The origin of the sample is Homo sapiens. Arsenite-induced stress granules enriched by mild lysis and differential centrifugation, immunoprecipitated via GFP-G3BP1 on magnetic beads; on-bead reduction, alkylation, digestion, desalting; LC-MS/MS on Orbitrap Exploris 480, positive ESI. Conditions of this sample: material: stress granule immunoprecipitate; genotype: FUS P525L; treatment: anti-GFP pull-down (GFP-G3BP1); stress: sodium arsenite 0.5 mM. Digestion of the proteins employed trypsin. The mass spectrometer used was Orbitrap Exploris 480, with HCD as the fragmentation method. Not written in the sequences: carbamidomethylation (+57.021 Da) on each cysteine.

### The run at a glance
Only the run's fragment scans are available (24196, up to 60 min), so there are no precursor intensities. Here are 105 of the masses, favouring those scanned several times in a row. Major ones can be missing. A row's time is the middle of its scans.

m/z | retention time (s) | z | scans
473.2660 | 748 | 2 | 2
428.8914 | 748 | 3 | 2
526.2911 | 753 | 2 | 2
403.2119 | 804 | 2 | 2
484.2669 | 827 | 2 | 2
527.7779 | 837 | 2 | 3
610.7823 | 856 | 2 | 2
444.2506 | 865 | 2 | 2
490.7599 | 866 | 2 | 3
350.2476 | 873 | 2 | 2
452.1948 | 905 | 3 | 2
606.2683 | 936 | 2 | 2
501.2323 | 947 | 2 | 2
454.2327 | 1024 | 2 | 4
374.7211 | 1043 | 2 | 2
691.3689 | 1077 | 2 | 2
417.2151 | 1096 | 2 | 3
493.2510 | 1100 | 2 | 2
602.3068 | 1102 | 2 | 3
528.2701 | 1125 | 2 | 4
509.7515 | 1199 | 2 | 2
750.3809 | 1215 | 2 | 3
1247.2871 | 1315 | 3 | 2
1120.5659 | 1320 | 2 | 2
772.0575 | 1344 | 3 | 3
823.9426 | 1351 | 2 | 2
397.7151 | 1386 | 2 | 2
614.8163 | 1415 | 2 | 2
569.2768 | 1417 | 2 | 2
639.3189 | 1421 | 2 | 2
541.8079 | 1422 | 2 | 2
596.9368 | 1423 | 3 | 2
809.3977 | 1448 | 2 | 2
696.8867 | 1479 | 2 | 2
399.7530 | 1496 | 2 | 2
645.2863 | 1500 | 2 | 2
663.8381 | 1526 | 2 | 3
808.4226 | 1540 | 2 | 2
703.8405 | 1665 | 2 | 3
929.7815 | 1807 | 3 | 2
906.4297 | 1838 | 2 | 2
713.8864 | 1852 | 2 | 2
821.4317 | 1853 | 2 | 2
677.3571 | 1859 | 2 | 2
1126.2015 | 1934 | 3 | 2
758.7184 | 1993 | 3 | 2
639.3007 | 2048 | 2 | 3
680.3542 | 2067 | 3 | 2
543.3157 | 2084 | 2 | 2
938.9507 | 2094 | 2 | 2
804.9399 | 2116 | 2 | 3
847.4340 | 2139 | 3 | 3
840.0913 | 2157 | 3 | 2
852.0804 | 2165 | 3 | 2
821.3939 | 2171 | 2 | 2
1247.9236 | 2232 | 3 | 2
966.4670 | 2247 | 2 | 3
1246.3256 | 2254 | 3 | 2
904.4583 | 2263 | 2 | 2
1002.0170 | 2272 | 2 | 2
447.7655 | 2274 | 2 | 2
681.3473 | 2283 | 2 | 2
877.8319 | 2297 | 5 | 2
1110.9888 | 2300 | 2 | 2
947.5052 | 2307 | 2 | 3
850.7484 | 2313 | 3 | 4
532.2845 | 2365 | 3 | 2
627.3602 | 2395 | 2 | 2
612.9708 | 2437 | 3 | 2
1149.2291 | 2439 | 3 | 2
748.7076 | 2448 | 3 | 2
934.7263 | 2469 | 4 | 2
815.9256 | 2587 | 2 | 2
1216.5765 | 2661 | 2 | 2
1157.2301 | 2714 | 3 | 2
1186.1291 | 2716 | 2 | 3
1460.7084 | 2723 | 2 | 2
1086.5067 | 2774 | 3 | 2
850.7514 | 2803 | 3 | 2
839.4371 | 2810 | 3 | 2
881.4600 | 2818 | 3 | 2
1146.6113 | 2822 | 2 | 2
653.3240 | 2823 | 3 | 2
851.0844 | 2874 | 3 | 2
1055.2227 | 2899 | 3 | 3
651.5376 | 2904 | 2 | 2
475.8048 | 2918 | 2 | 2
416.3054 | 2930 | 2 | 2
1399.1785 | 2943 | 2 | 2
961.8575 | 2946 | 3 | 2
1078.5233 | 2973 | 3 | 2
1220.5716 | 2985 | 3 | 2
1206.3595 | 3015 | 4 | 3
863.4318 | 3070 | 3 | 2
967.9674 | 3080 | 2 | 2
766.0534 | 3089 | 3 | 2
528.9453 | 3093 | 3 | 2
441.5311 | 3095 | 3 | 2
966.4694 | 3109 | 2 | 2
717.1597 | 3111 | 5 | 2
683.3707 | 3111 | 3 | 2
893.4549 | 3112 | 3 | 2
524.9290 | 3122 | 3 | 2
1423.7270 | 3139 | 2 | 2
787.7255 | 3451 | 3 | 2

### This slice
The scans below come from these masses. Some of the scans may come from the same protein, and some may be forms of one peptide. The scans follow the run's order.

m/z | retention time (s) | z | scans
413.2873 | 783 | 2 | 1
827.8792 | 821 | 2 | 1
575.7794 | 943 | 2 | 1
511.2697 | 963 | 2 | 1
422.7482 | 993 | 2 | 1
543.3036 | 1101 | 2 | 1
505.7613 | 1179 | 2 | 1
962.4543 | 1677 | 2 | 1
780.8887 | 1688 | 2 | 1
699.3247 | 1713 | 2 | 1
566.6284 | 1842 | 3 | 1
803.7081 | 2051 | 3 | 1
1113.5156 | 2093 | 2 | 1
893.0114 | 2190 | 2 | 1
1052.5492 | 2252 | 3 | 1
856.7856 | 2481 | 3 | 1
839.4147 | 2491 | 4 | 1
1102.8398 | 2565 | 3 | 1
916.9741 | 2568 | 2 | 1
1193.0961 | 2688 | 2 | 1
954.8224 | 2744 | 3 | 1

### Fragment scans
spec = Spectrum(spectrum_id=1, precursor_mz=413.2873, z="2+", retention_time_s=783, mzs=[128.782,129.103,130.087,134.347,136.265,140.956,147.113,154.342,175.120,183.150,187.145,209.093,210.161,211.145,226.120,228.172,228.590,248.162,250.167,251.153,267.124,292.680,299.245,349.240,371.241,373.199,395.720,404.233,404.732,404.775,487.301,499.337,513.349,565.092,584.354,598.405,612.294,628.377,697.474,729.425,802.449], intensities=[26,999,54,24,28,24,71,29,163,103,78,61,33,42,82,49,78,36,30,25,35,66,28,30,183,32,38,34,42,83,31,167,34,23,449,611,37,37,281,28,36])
Labelled peaks: 175.120 y1 +R, 371.241 y3 +PV, 499.337 y4 +K, 598.405 y5 +V, 697.474 y6 +V, 349.240 y6 2+, 228.172 b2 +KV, 210.161 b2-H2O, 211.145 b2-NH3, 299.245 a3, 404.775 p-NH3 2+
Top hit: KVVKPVR
Probability correct: 0.99

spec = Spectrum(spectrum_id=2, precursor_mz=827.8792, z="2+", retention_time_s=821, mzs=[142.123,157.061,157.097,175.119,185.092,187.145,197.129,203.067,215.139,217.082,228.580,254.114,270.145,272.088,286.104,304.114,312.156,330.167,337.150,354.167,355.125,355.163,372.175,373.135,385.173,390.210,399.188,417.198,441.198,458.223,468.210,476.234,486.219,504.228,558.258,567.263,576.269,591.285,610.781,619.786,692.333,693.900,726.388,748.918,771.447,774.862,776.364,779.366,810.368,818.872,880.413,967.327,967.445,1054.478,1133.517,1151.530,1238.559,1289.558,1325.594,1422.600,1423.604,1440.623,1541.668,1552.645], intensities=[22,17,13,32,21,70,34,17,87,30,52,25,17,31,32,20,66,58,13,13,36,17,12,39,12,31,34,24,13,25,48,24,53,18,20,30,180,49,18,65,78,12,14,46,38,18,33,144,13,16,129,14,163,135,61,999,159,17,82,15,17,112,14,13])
Labelled peaks: 175.119 y1 +R, 390.210 y3 +SQ, 591.285 y5 +SN, 692.333 y6 +T, 779.366 y7 +S, 880.413 y8 +T, 967.445 y9 +S, 1054.478 y10 +S, 1151.530 y11 +P, 576.269 y11 2+, 1238.559 y12 +S, 619.786 y12 2+, 1325.594 y13 +S, 1440.623 y14 +D, 1541.668 y15 +T, 215.139 b2 +LT, 330.167 b3 +D, 417.198 b4 +S, 504.228 b5 +S, 567.263 y11-H2O 2+, 610.781 y12-H2O 2+, 1422.600 y14-H2O, 1423.604 y14-NH3, 197.129 b2-H2O, 312.156 b3-H2O, 399.188 b4-H2O, 486.219 b5-H2O, 187.145 a2, 476.234 a5, 818.872 p-H2O 2+, 157.097 int. SP-CO, 185.092 int. SP, 203.067 int. DS, 217.082 int. TD, 286.104 int. TDS-H2O, 304.114 int. TDS
Top hit: LTDSSPSSTSTSNSQR
Probability correct: 0.99

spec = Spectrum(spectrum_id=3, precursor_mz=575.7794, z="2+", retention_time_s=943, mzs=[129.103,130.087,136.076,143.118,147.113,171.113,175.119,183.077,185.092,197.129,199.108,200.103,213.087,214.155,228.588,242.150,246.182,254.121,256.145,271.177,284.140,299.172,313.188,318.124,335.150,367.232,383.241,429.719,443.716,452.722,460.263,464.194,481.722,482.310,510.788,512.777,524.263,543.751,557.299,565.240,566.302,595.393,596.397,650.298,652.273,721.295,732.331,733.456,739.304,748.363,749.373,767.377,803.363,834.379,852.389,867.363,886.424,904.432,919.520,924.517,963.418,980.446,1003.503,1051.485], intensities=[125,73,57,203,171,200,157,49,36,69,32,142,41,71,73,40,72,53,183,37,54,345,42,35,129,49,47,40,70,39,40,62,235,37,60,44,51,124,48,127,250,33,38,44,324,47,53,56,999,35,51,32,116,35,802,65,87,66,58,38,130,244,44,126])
Labelled peaks: 175.119 y1 +R, 335.150 y2 +C, 464.194 y3 +E, 565.240 y4 +T, 652.273 y5 +S, 739.304 y6 +S, 852.389 y7 +L, 980.446 y8 +Q, 1051.485 y9 +A, 171.113 b2 +VA, 299.172 b3 +Q, 318.124 y2-NH3, 721.295 y6-H2O, 834.379 y7-H2O, 963.418 y8-NH3, 481.722 y8-H2O 2+, 143.118 a2, 271.177 a3, 200.103 int. AQ, 214.155 int. QL-CO, 242.150 int. QL, 313.188 int. AQL
Top hit: VAQLSSTECR
Probability correct: 0.99

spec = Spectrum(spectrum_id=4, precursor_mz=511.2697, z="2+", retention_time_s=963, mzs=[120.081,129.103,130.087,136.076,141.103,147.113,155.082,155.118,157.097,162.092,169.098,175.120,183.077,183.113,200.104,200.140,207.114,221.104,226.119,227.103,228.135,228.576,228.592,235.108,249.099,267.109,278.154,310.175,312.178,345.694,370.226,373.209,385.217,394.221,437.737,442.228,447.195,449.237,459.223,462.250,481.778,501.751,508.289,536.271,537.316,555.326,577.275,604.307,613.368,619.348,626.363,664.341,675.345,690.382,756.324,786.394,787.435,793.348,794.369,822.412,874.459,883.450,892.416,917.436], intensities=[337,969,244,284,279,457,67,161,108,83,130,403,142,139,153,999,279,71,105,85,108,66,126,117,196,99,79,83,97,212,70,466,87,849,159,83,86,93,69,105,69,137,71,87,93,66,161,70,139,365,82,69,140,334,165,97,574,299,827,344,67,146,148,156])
Labelled peaks: 175.120 y1 +R, 312.178 y2 +H, 449.237 y3 +H, 619.348 y5 +GL, 310.175 y5 2+, 690.382 y6 +A, 345.694 y6 2+, 787.435 y7 +P, 394.221 y7 2+, 874.459 y8 +S, 437.737 y8 2+, 235.108 b2 +FS, 207.114 a2, 226.119 int. PAG, 120.081 immonium F
Top hit: FSPAGLHHR
Probability correct: 0.99

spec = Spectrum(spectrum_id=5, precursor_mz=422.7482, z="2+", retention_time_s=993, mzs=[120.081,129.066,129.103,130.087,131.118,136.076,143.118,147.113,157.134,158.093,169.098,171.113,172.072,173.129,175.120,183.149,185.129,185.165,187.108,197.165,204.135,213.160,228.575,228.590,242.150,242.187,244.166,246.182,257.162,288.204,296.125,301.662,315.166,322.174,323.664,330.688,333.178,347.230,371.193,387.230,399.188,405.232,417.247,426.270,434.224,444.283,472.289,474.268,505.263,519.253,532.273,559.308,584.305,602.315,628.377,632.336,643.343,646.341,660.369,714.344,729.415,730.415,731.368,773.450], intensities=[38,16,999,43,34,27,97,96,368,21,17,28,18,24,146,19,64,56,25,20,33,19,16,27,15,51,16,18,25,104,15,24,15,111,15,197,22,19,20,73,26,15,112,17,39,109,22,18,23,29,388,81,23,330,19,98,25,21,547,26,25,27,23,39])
Labelled peaks: 175.120 y1 +R, 288.204 y2 +L, 417.247 y3 +E, 532.273 y4 +D, 660.369 y5 +K, 330.688 y5 2+, 773.450 y6 +L, 387.230 y6 2+, 185.129 b2 +AL, 158.093 y1-NH3, 643.343 y5-NH3, 322.174 y5-NH3 2+, 157.134 a2, 242.187 int. LK
Top hit: ALKDELR
Probability correct: 0.99

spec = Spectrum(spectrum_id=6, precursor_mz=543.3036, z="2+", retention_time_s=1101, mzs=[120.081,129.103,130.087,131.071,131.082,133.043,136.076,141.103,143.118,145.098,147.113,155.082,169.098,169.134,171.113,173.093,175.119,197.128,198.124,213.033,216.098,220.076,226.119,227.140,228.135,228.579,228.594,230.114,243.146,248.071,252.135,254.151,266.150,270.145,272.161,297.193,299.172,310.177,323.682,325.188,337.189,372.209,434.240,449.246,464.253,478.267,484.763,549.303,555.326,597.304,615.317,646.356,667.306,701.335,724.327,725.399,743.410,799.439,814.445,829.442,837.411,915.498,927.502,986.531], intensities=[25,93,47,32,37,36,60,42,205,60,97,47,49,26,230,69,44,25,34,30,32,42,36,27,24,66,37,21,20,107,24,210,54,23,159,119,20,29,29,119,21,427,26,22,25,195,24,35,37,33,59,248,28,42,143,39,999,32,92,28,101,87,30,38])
Labelled peaks: 147.113 y1 +K, 310.177 y2 +Y, 478.267 y4 +PA, 549.303 y5 +A, 646.356 y6 +P, 323.682 y6 2+, 743.410 y7 +P, 372.209 y7 2+, 814.445 y8 +A, 915.498 y9 +T, 986.531 y10 +A, 171.113 b2 +VA, 272.161 b3 +T, 129.103 y1-H2O, 130.087 y1-NH3, 449.246 y9-H2O 2+, 484.763 y10-H2O 2+, 254.151 b3-H2O, 325.188 b4-H2O, 143.118 a2, 141.103 int. AP-CO, 145.098 int. AT-CO, 155.082 int. AT-H2O, 169.098 int. AP, 173.093 int. AT, 252.135 int. TAP-H2O, 266.150 int. APP, 270.145 int. TAP, 337.189 int. APPA, 434.240 int. PPAPA, 597.304 int. PPAPAY, 136.076 immonium Y
Top hit: VATAPPAPAYK
Probability correct: 0.99

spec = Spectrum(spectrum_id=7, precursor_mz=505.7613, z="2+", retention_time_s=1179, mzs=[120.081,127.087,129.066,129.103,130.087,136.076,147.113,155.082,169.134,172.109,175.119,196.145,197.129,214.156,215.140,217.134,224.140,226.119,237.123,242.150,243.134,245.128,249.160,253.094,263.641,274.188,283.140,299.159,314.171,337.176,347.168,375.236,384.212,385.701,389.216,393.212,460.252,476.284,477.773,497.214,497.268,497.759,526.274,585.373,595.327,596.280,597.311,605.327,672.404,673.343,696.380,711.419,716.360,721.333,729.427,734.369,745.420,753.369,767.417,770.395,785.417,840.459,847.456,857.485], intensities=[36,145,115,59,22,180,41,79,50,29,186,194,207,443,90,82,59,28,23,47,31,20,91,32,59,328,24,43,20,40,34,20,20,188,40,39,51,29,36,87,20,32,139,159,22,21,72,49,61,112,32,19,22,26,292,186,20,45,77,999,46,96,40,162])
Labelled peaks: 175.119 y1 +R, 375.236 y3 +SI, 476.284 y4 +T, 605.327 y5 +E, 734.369 y6 +E, 847.456 y7 +L, 716.360 y6-H2O, 249.160 a2, 136.076 immonium Y
Top hit: YLEETSIR
Probability correct: 0.90

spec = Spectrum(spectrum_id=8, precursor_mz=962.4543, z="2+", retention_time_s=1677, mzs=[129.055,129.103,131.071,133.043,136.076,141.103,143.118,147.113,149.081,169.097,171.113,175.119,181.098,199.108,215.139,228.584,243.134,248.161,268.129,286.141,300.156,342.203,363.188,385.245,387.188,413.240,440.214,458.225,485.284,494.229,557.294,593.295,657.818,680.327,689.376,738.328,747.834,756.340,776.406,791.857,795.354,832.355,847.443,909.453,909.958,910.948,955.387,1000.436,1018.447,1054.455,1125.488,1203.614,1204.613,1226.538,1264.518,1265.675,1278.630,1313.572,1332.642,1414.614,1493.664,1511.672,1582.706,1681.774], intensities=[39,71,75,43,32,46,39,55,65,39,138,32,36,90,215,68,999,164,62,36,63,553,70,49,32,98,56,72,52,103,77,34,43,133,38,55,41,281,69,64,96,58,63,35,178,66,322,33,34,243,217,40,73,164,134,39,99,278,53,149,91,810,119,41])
Labelled peaks: 147.113 y1 +K, 248.161 y2 +T, 363.188 y3 +D, 494.229 y4 +M, 593.295 y5 +V, 680.327 y6 +S, 795.354 y7 +D, 955.387 y8 +C, 1054.455 y9 +V, 1125.488 y10 +A, 1226.538 y11 +T, 1313.572 y12 +S, 1414.614 y13 +T, 1511.672 y14 +P, 756.340 y14 2+, 1582.706 y15 +A, 791.857 y15 2+, 1681.774 y16 +V, 243.134 b2 +LE, 342.203 b3 +V, 413.240 b4 +A, 129.103 y1-H2O, 1493.664 y14-H2O, 215.139 a2, 385.245 a4, 141.103 int. AP-CO, 143.118 int. VA-CO, 169.097 int. AP, 171.113 int. VA, 181.098 int. PT-H2O, 199.108 int. PT, 268.129 int. PTS-H2O, 286.141 int. PTS, 300.156 int. EVA, 387.188 int. PTST, 458.225 int. PTSTA, 557.294 int. PTSTAV, 133.043 immonium C(cam)
Top hit: LEVAPTSTAVCDSVMDTK
Probability correct: 0.99

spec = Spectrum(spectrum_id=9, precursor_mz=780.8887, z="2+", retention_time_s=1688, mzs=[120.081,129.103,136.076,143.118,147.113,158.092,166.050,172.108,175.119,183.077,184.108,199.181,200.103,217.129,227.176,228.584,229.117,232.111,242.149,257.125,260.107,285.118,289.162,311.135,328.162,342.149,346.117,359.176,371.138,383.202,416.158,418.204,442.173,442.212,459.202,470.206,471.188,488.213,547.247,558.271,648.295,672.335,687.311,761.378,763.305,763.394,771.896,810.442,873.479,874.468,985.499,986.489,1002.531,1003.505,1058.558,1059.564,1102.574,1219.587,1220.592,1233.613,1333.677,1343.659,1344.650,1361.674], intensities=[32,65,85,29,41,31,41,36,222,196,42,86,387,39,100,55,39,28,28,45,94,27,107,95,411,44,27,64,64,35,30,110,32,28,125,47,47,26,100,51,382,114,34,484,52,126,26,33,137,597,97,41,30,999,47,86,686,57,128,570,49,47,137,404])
Labelled peaks: 175.119 y1 +R, 289.162 y2 +N, 418.204 y3 +E, 547.247 y4 +E, 648.295 y5 +T, 761.378 y6 +L, 874.468 y7 +I, 1003.505 y8 +E, 1102.574 y9 +V, 1233.613 y10 +M, 1361.674 y11 +Q, 200.103 b2 +AQ, 328.162 b3 +Q, 459.202 b4 +M, 558.271 b5 +V, 687.311 b6 +E, 158.092 y1-NH3, 985.499 y8-H2O, 1343.659 y11-H2O, 1344.650 y11-NH3, 672.335 y11-H2O 2+, 183.077 b2-NH3, 311.135 b3-NH3, 442.173 b4-NH3, 172.108 a2, 199.181 int. IL-CO, 227.176 int. IL, 229.117 int. VE, 232.111 int. QM-CO, 257.125 int. QQ, 260.107 int. QM, 359.176 int. QMV
Top hit: AQQMVEILTEENR
Probability correct: 0.99

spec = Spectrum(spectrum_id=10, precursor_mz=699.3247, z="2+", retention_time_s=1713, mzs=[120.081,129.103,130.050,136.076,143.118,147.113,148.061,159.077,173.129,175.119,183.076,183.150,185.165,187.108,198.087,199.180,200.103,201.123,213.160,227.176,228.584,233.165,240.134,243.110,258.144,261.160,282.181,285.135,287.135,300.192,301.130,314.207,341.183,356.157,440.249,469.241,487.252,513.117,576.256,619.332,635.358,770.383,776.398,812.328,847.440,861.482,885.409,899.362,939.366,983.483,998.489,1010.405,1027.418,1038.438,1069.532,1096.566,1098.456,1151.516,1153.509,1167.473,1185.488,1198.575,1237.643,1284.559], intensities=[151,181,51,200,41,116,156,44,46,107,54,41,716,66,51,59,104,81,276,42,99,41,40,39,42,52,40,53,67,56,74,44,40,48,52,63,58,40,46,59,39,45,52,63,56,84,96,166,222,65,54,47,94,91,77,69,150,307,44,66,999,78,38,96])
Labelled peaks: 148.061 y1 +E, 812.328 y7, 899.362 y8 +S, 1027.418 y9 +Q, 1098.456 y10 +A, 1185.488 y11 +S, 1284.559 y12 +V, 213.160 b2 +IV, 300.192 b3 +S, 1151.516 b11, 130.050 y1-H2O, 1167.473 y11-H2O, 282.181 b3-H2O, 185.165 a2, 159.077 int. SA, 173.129 int. SL-CO, 187.108 int. VS, 200.103 int. AQ, 201.123 int. SL, 240.134 int. VSA-H2O, 258.144 int. VSA, 287.135 int. SAQ
Top hit: IVSAQSLAEDDVE, carrying a sodium ion in place of a proton (+21.982 Da) at an undetermined site
Probability correct: 0.90

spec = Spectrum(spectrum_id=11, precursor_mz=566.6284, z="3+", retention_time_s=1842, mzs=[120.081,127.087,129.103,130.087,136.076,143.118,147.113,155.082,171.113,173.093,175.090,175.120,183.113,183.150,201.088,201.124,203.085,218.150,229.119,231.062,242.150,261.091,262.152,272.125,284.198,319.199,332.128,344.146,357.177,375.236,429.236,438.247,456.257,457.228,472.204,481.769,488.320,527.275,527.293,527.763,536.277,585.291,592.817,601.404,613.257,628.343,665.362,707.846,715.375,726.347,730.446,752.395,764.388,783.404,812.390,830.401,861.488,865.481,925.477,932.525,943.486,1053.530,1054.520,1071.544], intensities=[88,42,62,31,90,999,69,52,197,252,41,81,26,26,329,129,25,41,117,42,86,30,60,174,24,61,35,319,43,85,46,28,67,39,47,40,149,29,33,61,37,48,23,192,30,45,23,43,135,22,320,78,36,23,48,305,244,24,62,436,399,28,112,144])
Labelled peaks: 147.113 y1 +K, 218.150 y2 +A, 319.199 y3 +T, 456.257 y4 +H, 527.293 y5 +A, 628.343 y6 +T, 715.375 y7 +S, 830.401 y8 +D, 943.486 y9 +L, 1071.544 y10 +Q, 536.277 y10 2+, 592.817 y11 2+ +L, 707.846 y13 2+ +DD, 764.388 y14 2+ +L, 171.113 b2 +GI, 284.198 b3 +L, 129.103 y1-H2O, 130.087 y1-NH3, 201.124 y2-NH3, 438.247 y4-H2O, 812.390 y8-H2O, 925.477 y9-H2O, 1054.520 y10-NH3, 527.275 y10-H2O 2+, 527.763 y10-NH3 2+, 143.118 a2, 155.082 int. TA-H2O, 173.093 int. TA, 229.119 int. LD, 231.062 int. DD, 242.150 int. LQ, 344.146 int. LDD, 357.177 int. DLQ, 457.228 int. ILDD, 472.204 int. DDLQ
Top hit: GILDDLQLDSTAHTAK
Probability correct: 0.99

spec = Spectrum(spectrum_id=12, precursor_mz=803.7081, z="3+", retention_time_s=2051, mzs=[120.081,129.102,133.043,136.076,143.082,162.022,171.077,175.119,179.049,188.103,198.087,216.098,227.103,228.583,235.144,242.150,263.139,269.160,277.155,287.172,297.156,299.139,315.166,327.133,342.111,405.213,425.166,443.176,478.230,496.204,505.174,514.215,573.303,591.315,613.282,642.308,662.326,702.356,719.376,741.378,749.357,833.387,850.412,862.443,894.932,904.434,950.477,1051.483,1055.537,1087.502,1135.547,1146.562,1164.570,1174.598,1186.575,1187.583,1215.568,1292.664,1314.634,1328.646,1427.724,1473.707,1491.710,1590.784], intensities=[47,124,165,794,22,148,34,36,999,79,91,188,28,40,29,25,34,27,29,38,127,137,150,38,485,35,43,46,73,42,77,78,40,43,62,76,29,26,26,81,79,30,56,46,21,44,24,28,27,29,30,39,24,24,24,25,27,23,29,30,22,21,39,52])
Labelled peaks: none
Top hit: no reliable match

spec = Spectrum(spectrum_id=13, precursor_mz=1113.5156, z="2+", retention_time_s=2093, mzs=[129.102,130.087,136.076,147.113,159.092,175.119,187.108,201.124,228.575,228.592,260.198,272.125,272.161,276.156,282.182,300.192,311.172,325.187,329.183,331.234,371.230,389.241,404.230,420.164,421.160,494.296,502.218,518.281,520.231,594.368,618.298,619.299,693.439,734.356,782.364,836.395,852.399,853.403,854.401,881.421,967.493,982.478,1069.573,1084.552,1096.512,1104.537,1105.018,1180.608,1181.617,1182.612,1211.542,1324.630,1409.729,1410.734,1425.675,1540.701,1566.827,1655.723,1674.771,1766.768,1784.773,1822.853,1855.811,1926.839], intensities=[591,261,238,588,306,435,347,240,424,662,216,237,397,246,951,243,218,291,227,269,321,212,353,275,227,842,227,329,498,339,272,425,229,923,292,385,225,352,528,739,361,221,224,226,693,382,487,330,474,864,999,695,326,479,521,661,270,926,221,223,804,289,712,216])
Labelled peaks: 147.113 y1 +K, 276.156 y2 +E, 389.241 y3 +L, 518.281 y4 +E, 734.356 y6 +SE, 881.421 y7 +F, 982.478 y8 +T, 1096.512 y9 +N, 1211.542 y10 +D, 1324.630 y11 +L, 1425.675 y12 +T, 1540.701 y13 +D, 1655.723 y14 +D, 1784.773 y15 +E, 1855.811 y16 +A, 1926.839 y17 +A, 187.108 b2 +VS, 300.192 b3 +I, 371.230 b4 +A, 129.102 y1-H2O, 130.087 y1-NH3, 1766.768 y15-H2O, 282.182 b3-H2O, 201.124 int. SI, 272.125 int. AAE, 272.161 int. SIA
Top hit: VSIAAEDDTLDNTFSEELEK
Probability correct: 0.99

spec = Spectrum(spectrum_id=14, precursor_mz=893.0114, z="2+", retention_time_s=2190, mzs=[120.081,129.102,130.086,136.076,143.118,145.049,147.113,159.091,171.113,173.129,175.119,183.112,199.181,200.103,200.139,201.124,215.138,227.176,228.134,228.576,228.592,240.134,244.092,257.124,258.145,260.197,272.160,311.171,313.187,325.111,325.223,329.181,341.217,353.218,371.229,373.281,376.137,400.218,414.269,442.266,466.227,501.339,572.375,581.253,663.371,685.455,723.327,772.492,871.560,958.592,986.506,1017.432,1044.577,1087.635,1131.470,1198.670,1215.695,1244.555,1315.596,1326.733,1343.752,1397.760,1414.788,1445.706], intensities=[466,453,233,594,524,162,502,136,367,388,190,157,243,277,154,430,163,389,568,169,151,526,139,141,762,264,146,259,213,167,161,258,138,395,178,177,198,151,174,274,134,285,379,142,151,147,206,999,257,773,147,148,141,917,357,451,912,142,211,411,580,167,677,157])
Labelled peaks: 147.113 y1 +K, 260.197 y2 +I, 373.281 y3 +I, 501.339 y4 +Q, 572.375 y5 +A, 685.455 y6 +L, 772.492 y7 +S, 871.560 y8 +V, 958.592 y9 +S, 1087.635 y10 +E, 1215.695 y11 +Q, 1343.752 y12 +Q, 1414.788 y13 +A, 171.113 b2 +GI, 258.145 b3 +S, 371.229 b4 +L, 442.266 b5 +A, 129.102 y1-H2O, 130.086 y1-NH3, 1198.670 y11-NH3, 1326.733 y12-NH3, 663.371 y12-H2O 2+, 1397.760 y13-NH3, 240.134 b3-H2O, 353.218 b4-H2O, 143.118 a2, 414.269 a5, 173.129 int. IS-CO, 183.112 int. IS-H2O, 199.181 int. II-CO, 200.103 int. AQ, 201.124 int. IS, 227.176 int. II, 257.124 int. QQ, 272.160 int. SLA, 313.187 int. LAQ, 400.218 int. SLAQ
Top hit: GISLAQQESVSLAQIIK
Probability correct: 0.99
Likely co-fragmented peptide: LNLEAINYMAADGDFK/2 at m/z 892.93, with 228.134 b2, 341.217 b3, 466.227 y4, 581.253 y5, 723.327 y7, 1017.432 y9, 1131.470 y10, 1244.555 y11, 1315.596 y12

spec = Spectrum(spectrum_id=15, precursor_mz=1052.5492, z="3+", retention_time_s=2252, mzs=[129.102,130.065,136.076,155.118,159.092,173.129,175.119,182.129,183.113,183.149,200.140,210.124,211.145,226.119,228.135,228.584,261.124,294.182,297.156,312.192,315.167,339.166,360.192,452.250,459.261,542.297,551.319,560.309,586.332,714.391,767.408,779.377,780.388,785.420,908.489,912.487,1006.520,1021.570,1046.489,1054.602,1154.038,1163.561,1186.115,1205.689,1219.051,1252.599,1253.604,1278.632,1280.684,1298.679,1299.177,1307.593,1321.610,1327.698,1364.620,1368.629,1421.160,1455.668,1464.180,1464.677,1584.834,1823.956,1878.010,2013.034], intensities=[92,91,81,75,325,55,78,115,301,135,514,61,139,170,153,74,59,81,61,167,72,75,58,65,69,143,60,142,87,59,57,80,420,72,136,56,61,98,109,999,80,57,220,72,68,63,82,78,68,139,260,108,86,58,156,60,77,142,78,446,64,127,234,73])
Labelled peaks: 780.388 y7, 908.489 y8 +K, 1021.570 y9 +L, 1205.689 y11 +AL, 1584.834 y14 +YTD, 1823.956 y17 +PAA, 912.487 y17 2+, 1006.520 y19 2+ +TS, 1186.115 y22 2+ +PYV, 1298.679 y24 2+ +PQ, 211.145 b2 +PL, 312.192 b3 +T, 459.261 b4 +F, 560.309 b5 +T, 785.420 b7 +PQ, 1280.684 b24 2+, 129.102 y1-H2O, 294.182 b3-H2O, 542.297 b5-H2O, 767.408 b7-H2O, 183.149 a2, 360.192 int. PYV, 136.076 immonium Y, 1299.177 y24 2+ iso1
Top hit: PLTFTPQPYVTSPAAYTDALLKPSASQYK
Probability correct: 0.90

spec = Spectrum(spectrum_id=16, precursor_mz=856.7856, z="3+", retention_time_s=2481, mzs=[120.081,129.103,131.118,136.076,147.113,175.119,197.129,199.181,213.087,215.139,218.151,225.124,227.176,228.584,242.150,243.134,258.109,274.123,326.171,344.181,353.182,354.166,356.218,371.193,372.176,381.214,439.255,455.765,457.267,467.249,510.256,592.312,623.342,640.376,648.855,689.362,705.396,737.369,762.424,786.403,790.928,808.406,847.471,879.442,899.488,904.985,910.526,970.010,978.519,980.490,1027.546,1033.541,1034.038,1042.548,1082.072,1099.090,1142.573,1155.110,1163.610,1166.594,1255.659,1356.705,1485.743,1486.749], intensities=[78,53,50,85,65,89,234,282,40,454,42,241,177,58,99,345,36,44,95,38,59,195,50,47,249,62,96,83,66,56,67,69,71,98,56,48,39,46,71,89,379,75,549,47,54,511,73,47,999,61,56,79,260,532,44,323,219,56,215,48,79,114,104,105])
Labelled peaks: 175.119 y1 +R, 640.376 y6, 910.526 y8 +RN, 455.765 y8 2+, 592.312 y11 2+ +ASD, 648.855 y12 2+ +L, 705.396 y13 2+ +L, 762.424 y14 2+ +N, 790.928 y15 2+ +G, 847.471 y16 2+ +L, 904.985 y17 2+ +D, 978.519 y18 2+ +F, 1042.548 y19 2+ +Q, 1099.090 y20 2+ +L, 1163.610 y21 2+ +E, 243.134 b2 +EL, 372.176 b3 +E, 1166.594 y11-NH3, 970.010 y18-NH3 2+, 1033.541 y19-H2O 2+, 1034.038 y19-NH3 2+, 225.124 b2-H2O, 354.166 b3-H2O, 467.249 b4-H2O, 215.139 a2, 344.181 a3, 199.181 int. LL-CO, 227.176 int. LL, 242.150 int. LQ, 353.182 int. PPTG, 356.218 int. LEL, 371.193 int. ELQ, 120.081 immonium F
Top hit: ELELQFDLGNLLASDRNPPTGLR
Probability correct: 0.99

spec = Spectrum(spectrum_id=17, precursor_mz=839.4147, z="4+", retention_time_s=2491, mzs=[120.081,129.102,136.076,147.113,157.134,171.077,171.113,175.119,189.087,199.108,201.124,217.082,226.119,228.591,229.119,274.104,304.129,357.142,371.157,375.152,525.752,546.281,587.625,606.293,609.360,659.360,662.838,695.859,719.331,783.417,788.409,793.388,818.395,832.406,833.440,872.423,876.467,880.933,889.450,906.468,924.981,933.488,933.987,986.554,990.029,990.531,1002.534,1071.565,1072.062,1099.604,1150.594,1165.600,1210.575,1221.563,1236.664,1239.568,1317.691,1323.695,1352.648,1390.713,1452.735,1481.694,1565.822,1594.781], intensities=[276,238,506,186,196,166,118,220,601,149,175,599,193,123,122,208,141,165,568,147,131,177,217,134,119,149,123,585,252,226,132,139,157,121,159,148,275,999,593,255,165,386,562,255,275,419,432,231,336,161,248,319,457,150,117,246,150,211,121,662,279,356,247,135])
Labelled peaks: 175.119 y1 +R, 546.281 y4 +AHY, 659.360 y5 +L, 788.409 y6 +E, 889.450 y7 +T, 1002.534 y8 +L, 1165.600 y9 +Y, 1390.713 y11 +PQ, 695.859 y11 2+, 832.406 y14 2+ +TGD, 880.933 y15 2+ +P, 587.625 y15 3+, 793.388 b7, 906.468 b8 +I, 1239.568 b11 +MDS, 1352.648 b12 +L, 1481.694 b13 +E, 1594.781 b14 +L, 872.423 y7-NH3, 1221.563 b11-H2O, 157.134 a2, 171.113 int. PT-CO, 199.108 int. PT, 201.124 int. SL, 226.119 int. PQ, 229.119 int. DL, 371.157 int. PTGD, 136.076 immonium Y
Top hit: LAQDDLHIMDSLELPTGDPQYLTELAHYR
Probability correct: 0.99
Likely co-fragmented peptide: SEGTYLNSVIESHTEFIFTTIK/3 at m/z 839.42, with 147.113 y1, 217.082 b2, 274.104 b3, 375.152 b4, 609.360 y5, 1099.604 y9, 1236.664 y10, 1323.695 y11, 1452.735 y12, 1565.822 y13

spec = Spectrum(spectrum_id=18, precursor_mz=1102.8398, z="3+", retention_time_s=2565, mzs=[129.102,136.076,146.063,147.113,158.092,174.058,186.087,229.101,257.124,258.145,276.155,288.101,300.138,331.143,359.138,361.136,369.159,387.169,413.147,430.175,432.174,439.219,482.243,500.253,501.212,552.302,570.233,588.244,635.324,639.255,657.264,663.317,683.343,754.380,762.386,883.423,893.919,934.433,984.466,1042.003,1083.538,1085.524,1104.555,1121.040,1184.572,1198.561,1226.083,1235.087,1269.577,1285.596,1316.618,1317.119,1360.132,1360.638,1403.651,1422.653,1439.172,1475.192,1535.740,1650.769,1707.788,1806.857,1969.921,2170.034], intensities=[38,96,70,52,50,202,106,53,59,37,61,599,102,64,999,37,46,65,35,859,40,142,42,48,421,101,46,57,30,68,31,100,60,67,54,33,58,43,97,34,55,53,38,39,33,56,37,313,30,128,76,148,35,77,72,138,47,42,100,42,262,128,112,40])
Labelled peaks: 147.113 y1 +K, 276.155 y2 +E, 439.219 y3 +Y, 552.302 y4 +L, 683.343 y5 +M, 754.380 y6 +A, 883.423 y7 +E, 984.466 y8 +T, 1083.538 y9 +V, 1198.561 y10 +D, 1285.596 y11 +S, 1422.653 y12 +H, 1535.740 y13 +L, 1650.769 y14 +D, 1707.788 y15 +G, 1806.857 y16 +V, 1969.921 y17 +Y, 1042.003 y18 2+ +L, 2170.034 y19 +S, 1085.524 y19 2+, 1121.040 y20 2+ +A, 1235.087 y22 2+ +PM, 1316.618 y23 2+ +Y, 1360.132 y24 2+ +S, 1403.651 y25 2+ +S, 1439.172 y26 2+ +A, 174.058 b1 +[+42.0106]-M, 288.101 b2 +N, 359.138 b3 +A, 430.175 b4 +A, 501.212 b5 +A, 588.244 b6 +S, 129.102 y1-H2O, 258.145 y2-H2O, 1226.083 y22-H2O 2+, 413.147 b4-NH3, 570.233 b6-H2O, 657.264 b7-H2O, 146.063 a1, 331.143 a3, 158.092 int. NA-CO, 186.087 int. NA, 229.101 int. PM, 257.124 int. NAA, 300.138 int. PMA, 387.169 int. PMAS, 500.253 int. PMASL, 663.317 int. PMASLY, 136.076 immonium Y, 1317.119 y23 2+ iso1, 1360.638 y24 2+ iso1
Top hit: [+42.0106]-MNAAASSYPMASLYVGDLHSDVTEAMLYEK
Probability correct: 0.99

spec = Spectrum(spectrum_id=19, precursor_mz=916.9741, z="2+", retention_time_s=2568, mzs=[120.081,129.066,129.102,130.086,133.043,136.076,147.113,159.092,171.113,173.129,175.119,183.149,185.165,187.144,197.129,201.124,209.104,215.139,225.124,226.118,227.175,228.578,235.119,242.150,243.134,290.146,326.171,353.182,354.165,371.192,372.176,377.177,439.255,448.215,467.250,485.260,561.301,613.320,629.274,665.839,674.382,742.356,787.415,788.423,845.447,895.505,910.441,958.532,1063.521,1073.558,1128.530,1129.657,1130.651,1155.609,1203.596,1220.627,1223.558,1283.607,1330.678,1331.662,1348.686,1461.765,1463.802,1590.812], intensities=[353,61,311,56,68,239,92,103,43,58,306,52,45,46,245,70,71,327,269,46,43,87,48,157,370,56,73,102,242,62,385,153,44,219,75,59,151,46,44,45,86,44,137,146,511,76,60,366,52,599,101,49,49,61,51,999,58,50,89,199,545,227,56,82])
Against scan 16, the neutral mass is about 735.40 Da lighter. Recurring here: that scan's b2, b3 and y1.
Labelled peaks: 175.119 y1 +R, 290.146 y2 +D, 377.177 y3 +S, 448.215 y4 +A, 561.301 y5 +L, 674.382 y6 +L, 788.423 y7 +N, 845.447 y8 +G, 958.532 y9 +L, 1073.558 y10 +D, 1220.627 y11 +F, 1348.686 y12 +Q, 1461.765 y13 +L, 1590.812 y14 +E, 243.134 b2 +EL, 372.176 b3 +E, 485.260 b4 +L, 613.320 b5 +Q, 1203.596 y11-NH3, 1330.678 y12-H2O, 1331.662 y12-NH3, 665.839 y12-H2O 2+, 225.124 b2-H2O, 354.165 b3-H2O, 467.250 b4-H2O, 215.139 a2, 171.113 int. LG, 227.175 int. LL, 242.150 int. LQ, 353.182 int. ELQ-H2O, 371.192 int. ELQ, 120.081 immonium F
Top hit: ELELQFDLGNLLASDR
Probability correct: 0.99

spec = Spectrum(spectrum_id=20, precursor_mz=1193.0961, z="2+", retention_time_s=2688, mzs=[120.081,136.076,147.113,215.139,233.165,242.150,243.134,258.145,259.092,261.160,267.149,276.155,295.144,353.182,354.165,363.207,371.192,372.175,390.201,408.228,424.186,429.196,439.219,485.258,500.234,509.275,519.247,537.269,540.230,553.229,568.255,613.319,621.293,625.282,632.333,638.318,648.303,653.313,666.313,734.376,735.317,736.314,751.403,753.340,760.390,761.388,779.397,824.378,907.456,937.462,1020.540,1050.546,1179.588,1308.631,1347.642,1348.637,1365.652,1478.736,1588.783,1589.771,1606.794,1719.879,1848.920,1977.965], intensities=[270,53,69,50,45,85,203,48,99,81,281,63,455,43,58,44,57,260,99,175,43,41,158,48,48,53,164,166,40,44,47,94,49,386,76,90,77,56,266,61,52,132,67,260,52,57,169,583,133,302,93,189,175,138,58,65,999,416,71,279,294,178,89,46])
Labelled peaks: 147.113 y1 +K, 276.155 y2 +E, 439.219 y3 +Y, 568.255 y4 +E, 625.282 y5 +G, 753.340 y6 +Q, 824.378 y7 +A, 937.462 y8 +L, 1050.546 y9 +L, 1179.588 y10 +E, 1308.631 y11 +E, 1365.652 y12 +G, 1478.736 y13 +L, 1606.794 y14 +Q, 1719.879 y15 +I, 1848.920 y16 +E, 1977.965 y17 +E, 295.144 b2 +FF, 408.228 b3 +L, 537.269 b4 +E, 666.313 b5 +E, 779.397 b6 +I, 907.456 b7 +Q, 1020.540 b8 +L, 258.145 y2-H2O, 736.314 y6-NH3, 1347.642 y12-H2O, 1348.637 y12-NH3, 1588.783 y14-H2O, 1589.771 y14-NH3, 648.303 b5-H2O, 761.388 b6-H2O, 267.149 a2, 509.275 a4, 638.318 a5, 751.403 a6, 215.139 int. LE-CO, 233.165 int. FL-CO, 242.150 int. IQ, 243.134 int. LE, 259.092 int. EE, 261.160 int. FL, 353.182 int. EIQ-H2O, 354.165 int. LEE-H2O, 371.192 int. EIQ, 372.175 int. LEE, 390.201 int. FLE, 429.196 int. LGEE, 485.258 int. LEEI, 500.234 int. EEIQ, 519.247 int. FLEE, 120.081 immonium F, 136.076 immonium Y
Top hit: FFLEEIQLGEELLAQGEYEK
Probability correct: 0.99

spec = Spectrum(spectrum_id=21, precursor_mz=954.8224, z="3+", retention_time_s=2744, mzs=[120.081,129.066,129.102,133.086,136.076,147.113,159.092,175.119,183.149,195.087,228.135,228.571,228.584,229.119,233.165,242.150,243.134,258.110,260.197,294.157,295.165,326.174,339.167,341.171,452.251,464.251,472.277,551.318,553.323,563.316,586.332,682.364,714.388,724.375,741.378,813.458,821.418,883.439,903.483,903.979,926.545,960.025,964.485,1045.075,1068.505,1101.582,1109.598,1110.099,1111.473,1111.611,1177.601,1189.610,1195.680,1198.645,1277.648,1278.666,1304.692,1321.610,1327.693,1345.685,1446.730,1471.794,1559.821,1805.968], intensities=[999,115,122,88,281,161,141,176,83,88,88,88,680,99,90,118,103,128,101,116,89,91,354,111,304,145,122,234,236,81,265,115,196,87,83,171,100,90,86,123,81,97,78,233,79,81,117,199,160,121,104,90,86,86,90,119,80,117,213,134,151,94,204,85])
Labelled peaks: 147.113 y1 +K, 1189.610 y10, 1345.685 y12 +GV, 1446.730 y13 +T, 1559.821 y14 +I, 1805.968 y16 +FV, 903.483 y16 2+, 960.025 y17 2+ +I, 1045.075 y19 2+ +GL, 1109.598 y20 2+ +E, 129.066 b2 +GA, 258.110 b3 +E, 129.102 y1-H2O, 1327.693 y12-H2O, 120.081 immonium F, 903.979 y16 2+ iso1, 1110.099 y20 2+ iso1
Top hit: GAENCLEGLIFVITGVLESIERDEAK
Probability correct: 0.90

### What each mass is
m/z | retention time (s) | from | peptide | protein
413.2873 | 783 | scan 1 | KVVKPVR | CEP350
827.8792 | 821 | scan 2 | LTDSSPSSTSTSNSQR | CEP350
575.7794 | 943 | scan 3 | VAQLSSTECR | CEP350
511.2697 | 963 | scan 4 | FSPAGLHHR | CEP350
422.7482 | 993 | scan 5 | ALKDELR | CEP350
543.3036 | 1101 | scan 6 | VATAPPAPAYK | CEP350
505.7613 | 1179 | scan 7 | YLEETSIR | -
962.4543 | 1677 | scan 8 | LEVAPTSTAVCDSVMDTK | CEP350
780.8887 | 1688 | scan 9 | AQQMVEILTEENR | AMOTL1
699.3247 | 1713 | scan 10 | IVSAQSLAEDDVE with a sodium ion in place of a proton (+21.982 Da) (unlocalised) | TOMM20
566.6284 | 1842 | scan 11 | GILDDLQLDSTAHTAK | CEP350
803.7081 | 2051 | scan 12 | unknown | -
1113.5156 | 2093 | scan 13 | VSIAAEDDTLDNTFSEELEK | CEP350
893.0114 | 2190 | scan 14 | GISLAQQESVSLAQIIK | CEP350
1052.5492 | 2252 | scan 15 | PLTFTPQPYVTSPAAYTDALLKPSASQYK | CEP350
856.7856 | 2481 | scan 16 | ELELQFDLGNLLASDRNPPTGLR | RRS1
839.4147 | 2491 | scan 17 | LAQDDLHIMDSLELPTGDPQYLTELAHYR | MRPL4
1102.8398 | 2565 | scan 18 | [+42.0106]-MNAAASSYPMASLYVGDLHSDVTEAMLYEK | PABPC4
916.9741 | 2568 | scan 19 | ELELQFDLGNLLASDR | RRS1
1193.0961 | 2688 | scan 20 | FFLEEIQLGEELLAQGEYEK | TOMM20
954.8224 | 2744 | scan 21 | GAENCLEGLIFVITGVLESIERDEAK | RFC1

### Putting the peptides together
- Scans 1, 2, 3, 4, 5, 6, 8, 11, 13, 14 and 15: 11 peptides of Centrosome-associated protein 350 (CEP350, Q5VT06). These scans cover residues 48-65, 254-269, 329-339, 394-400, 405-414, 530-545, 791-819, 1320-1328, 1354-1370, 2056-2062 and 2677-2696 of its 3117 residues.
- Scans 10 and 20: 2 peptides of Mitochondrial import receptor subunit TOM20 homolog (TOMM20, Q15388). These scans cover residues 69-88 and 133-145 of its 145 residues.
- Scans 16 and 19: 2 peptides of Ribosome biogenesis regulatory protein homolog (RRS1, Q15050). These scans cover residues 29-51 of its 365 residues.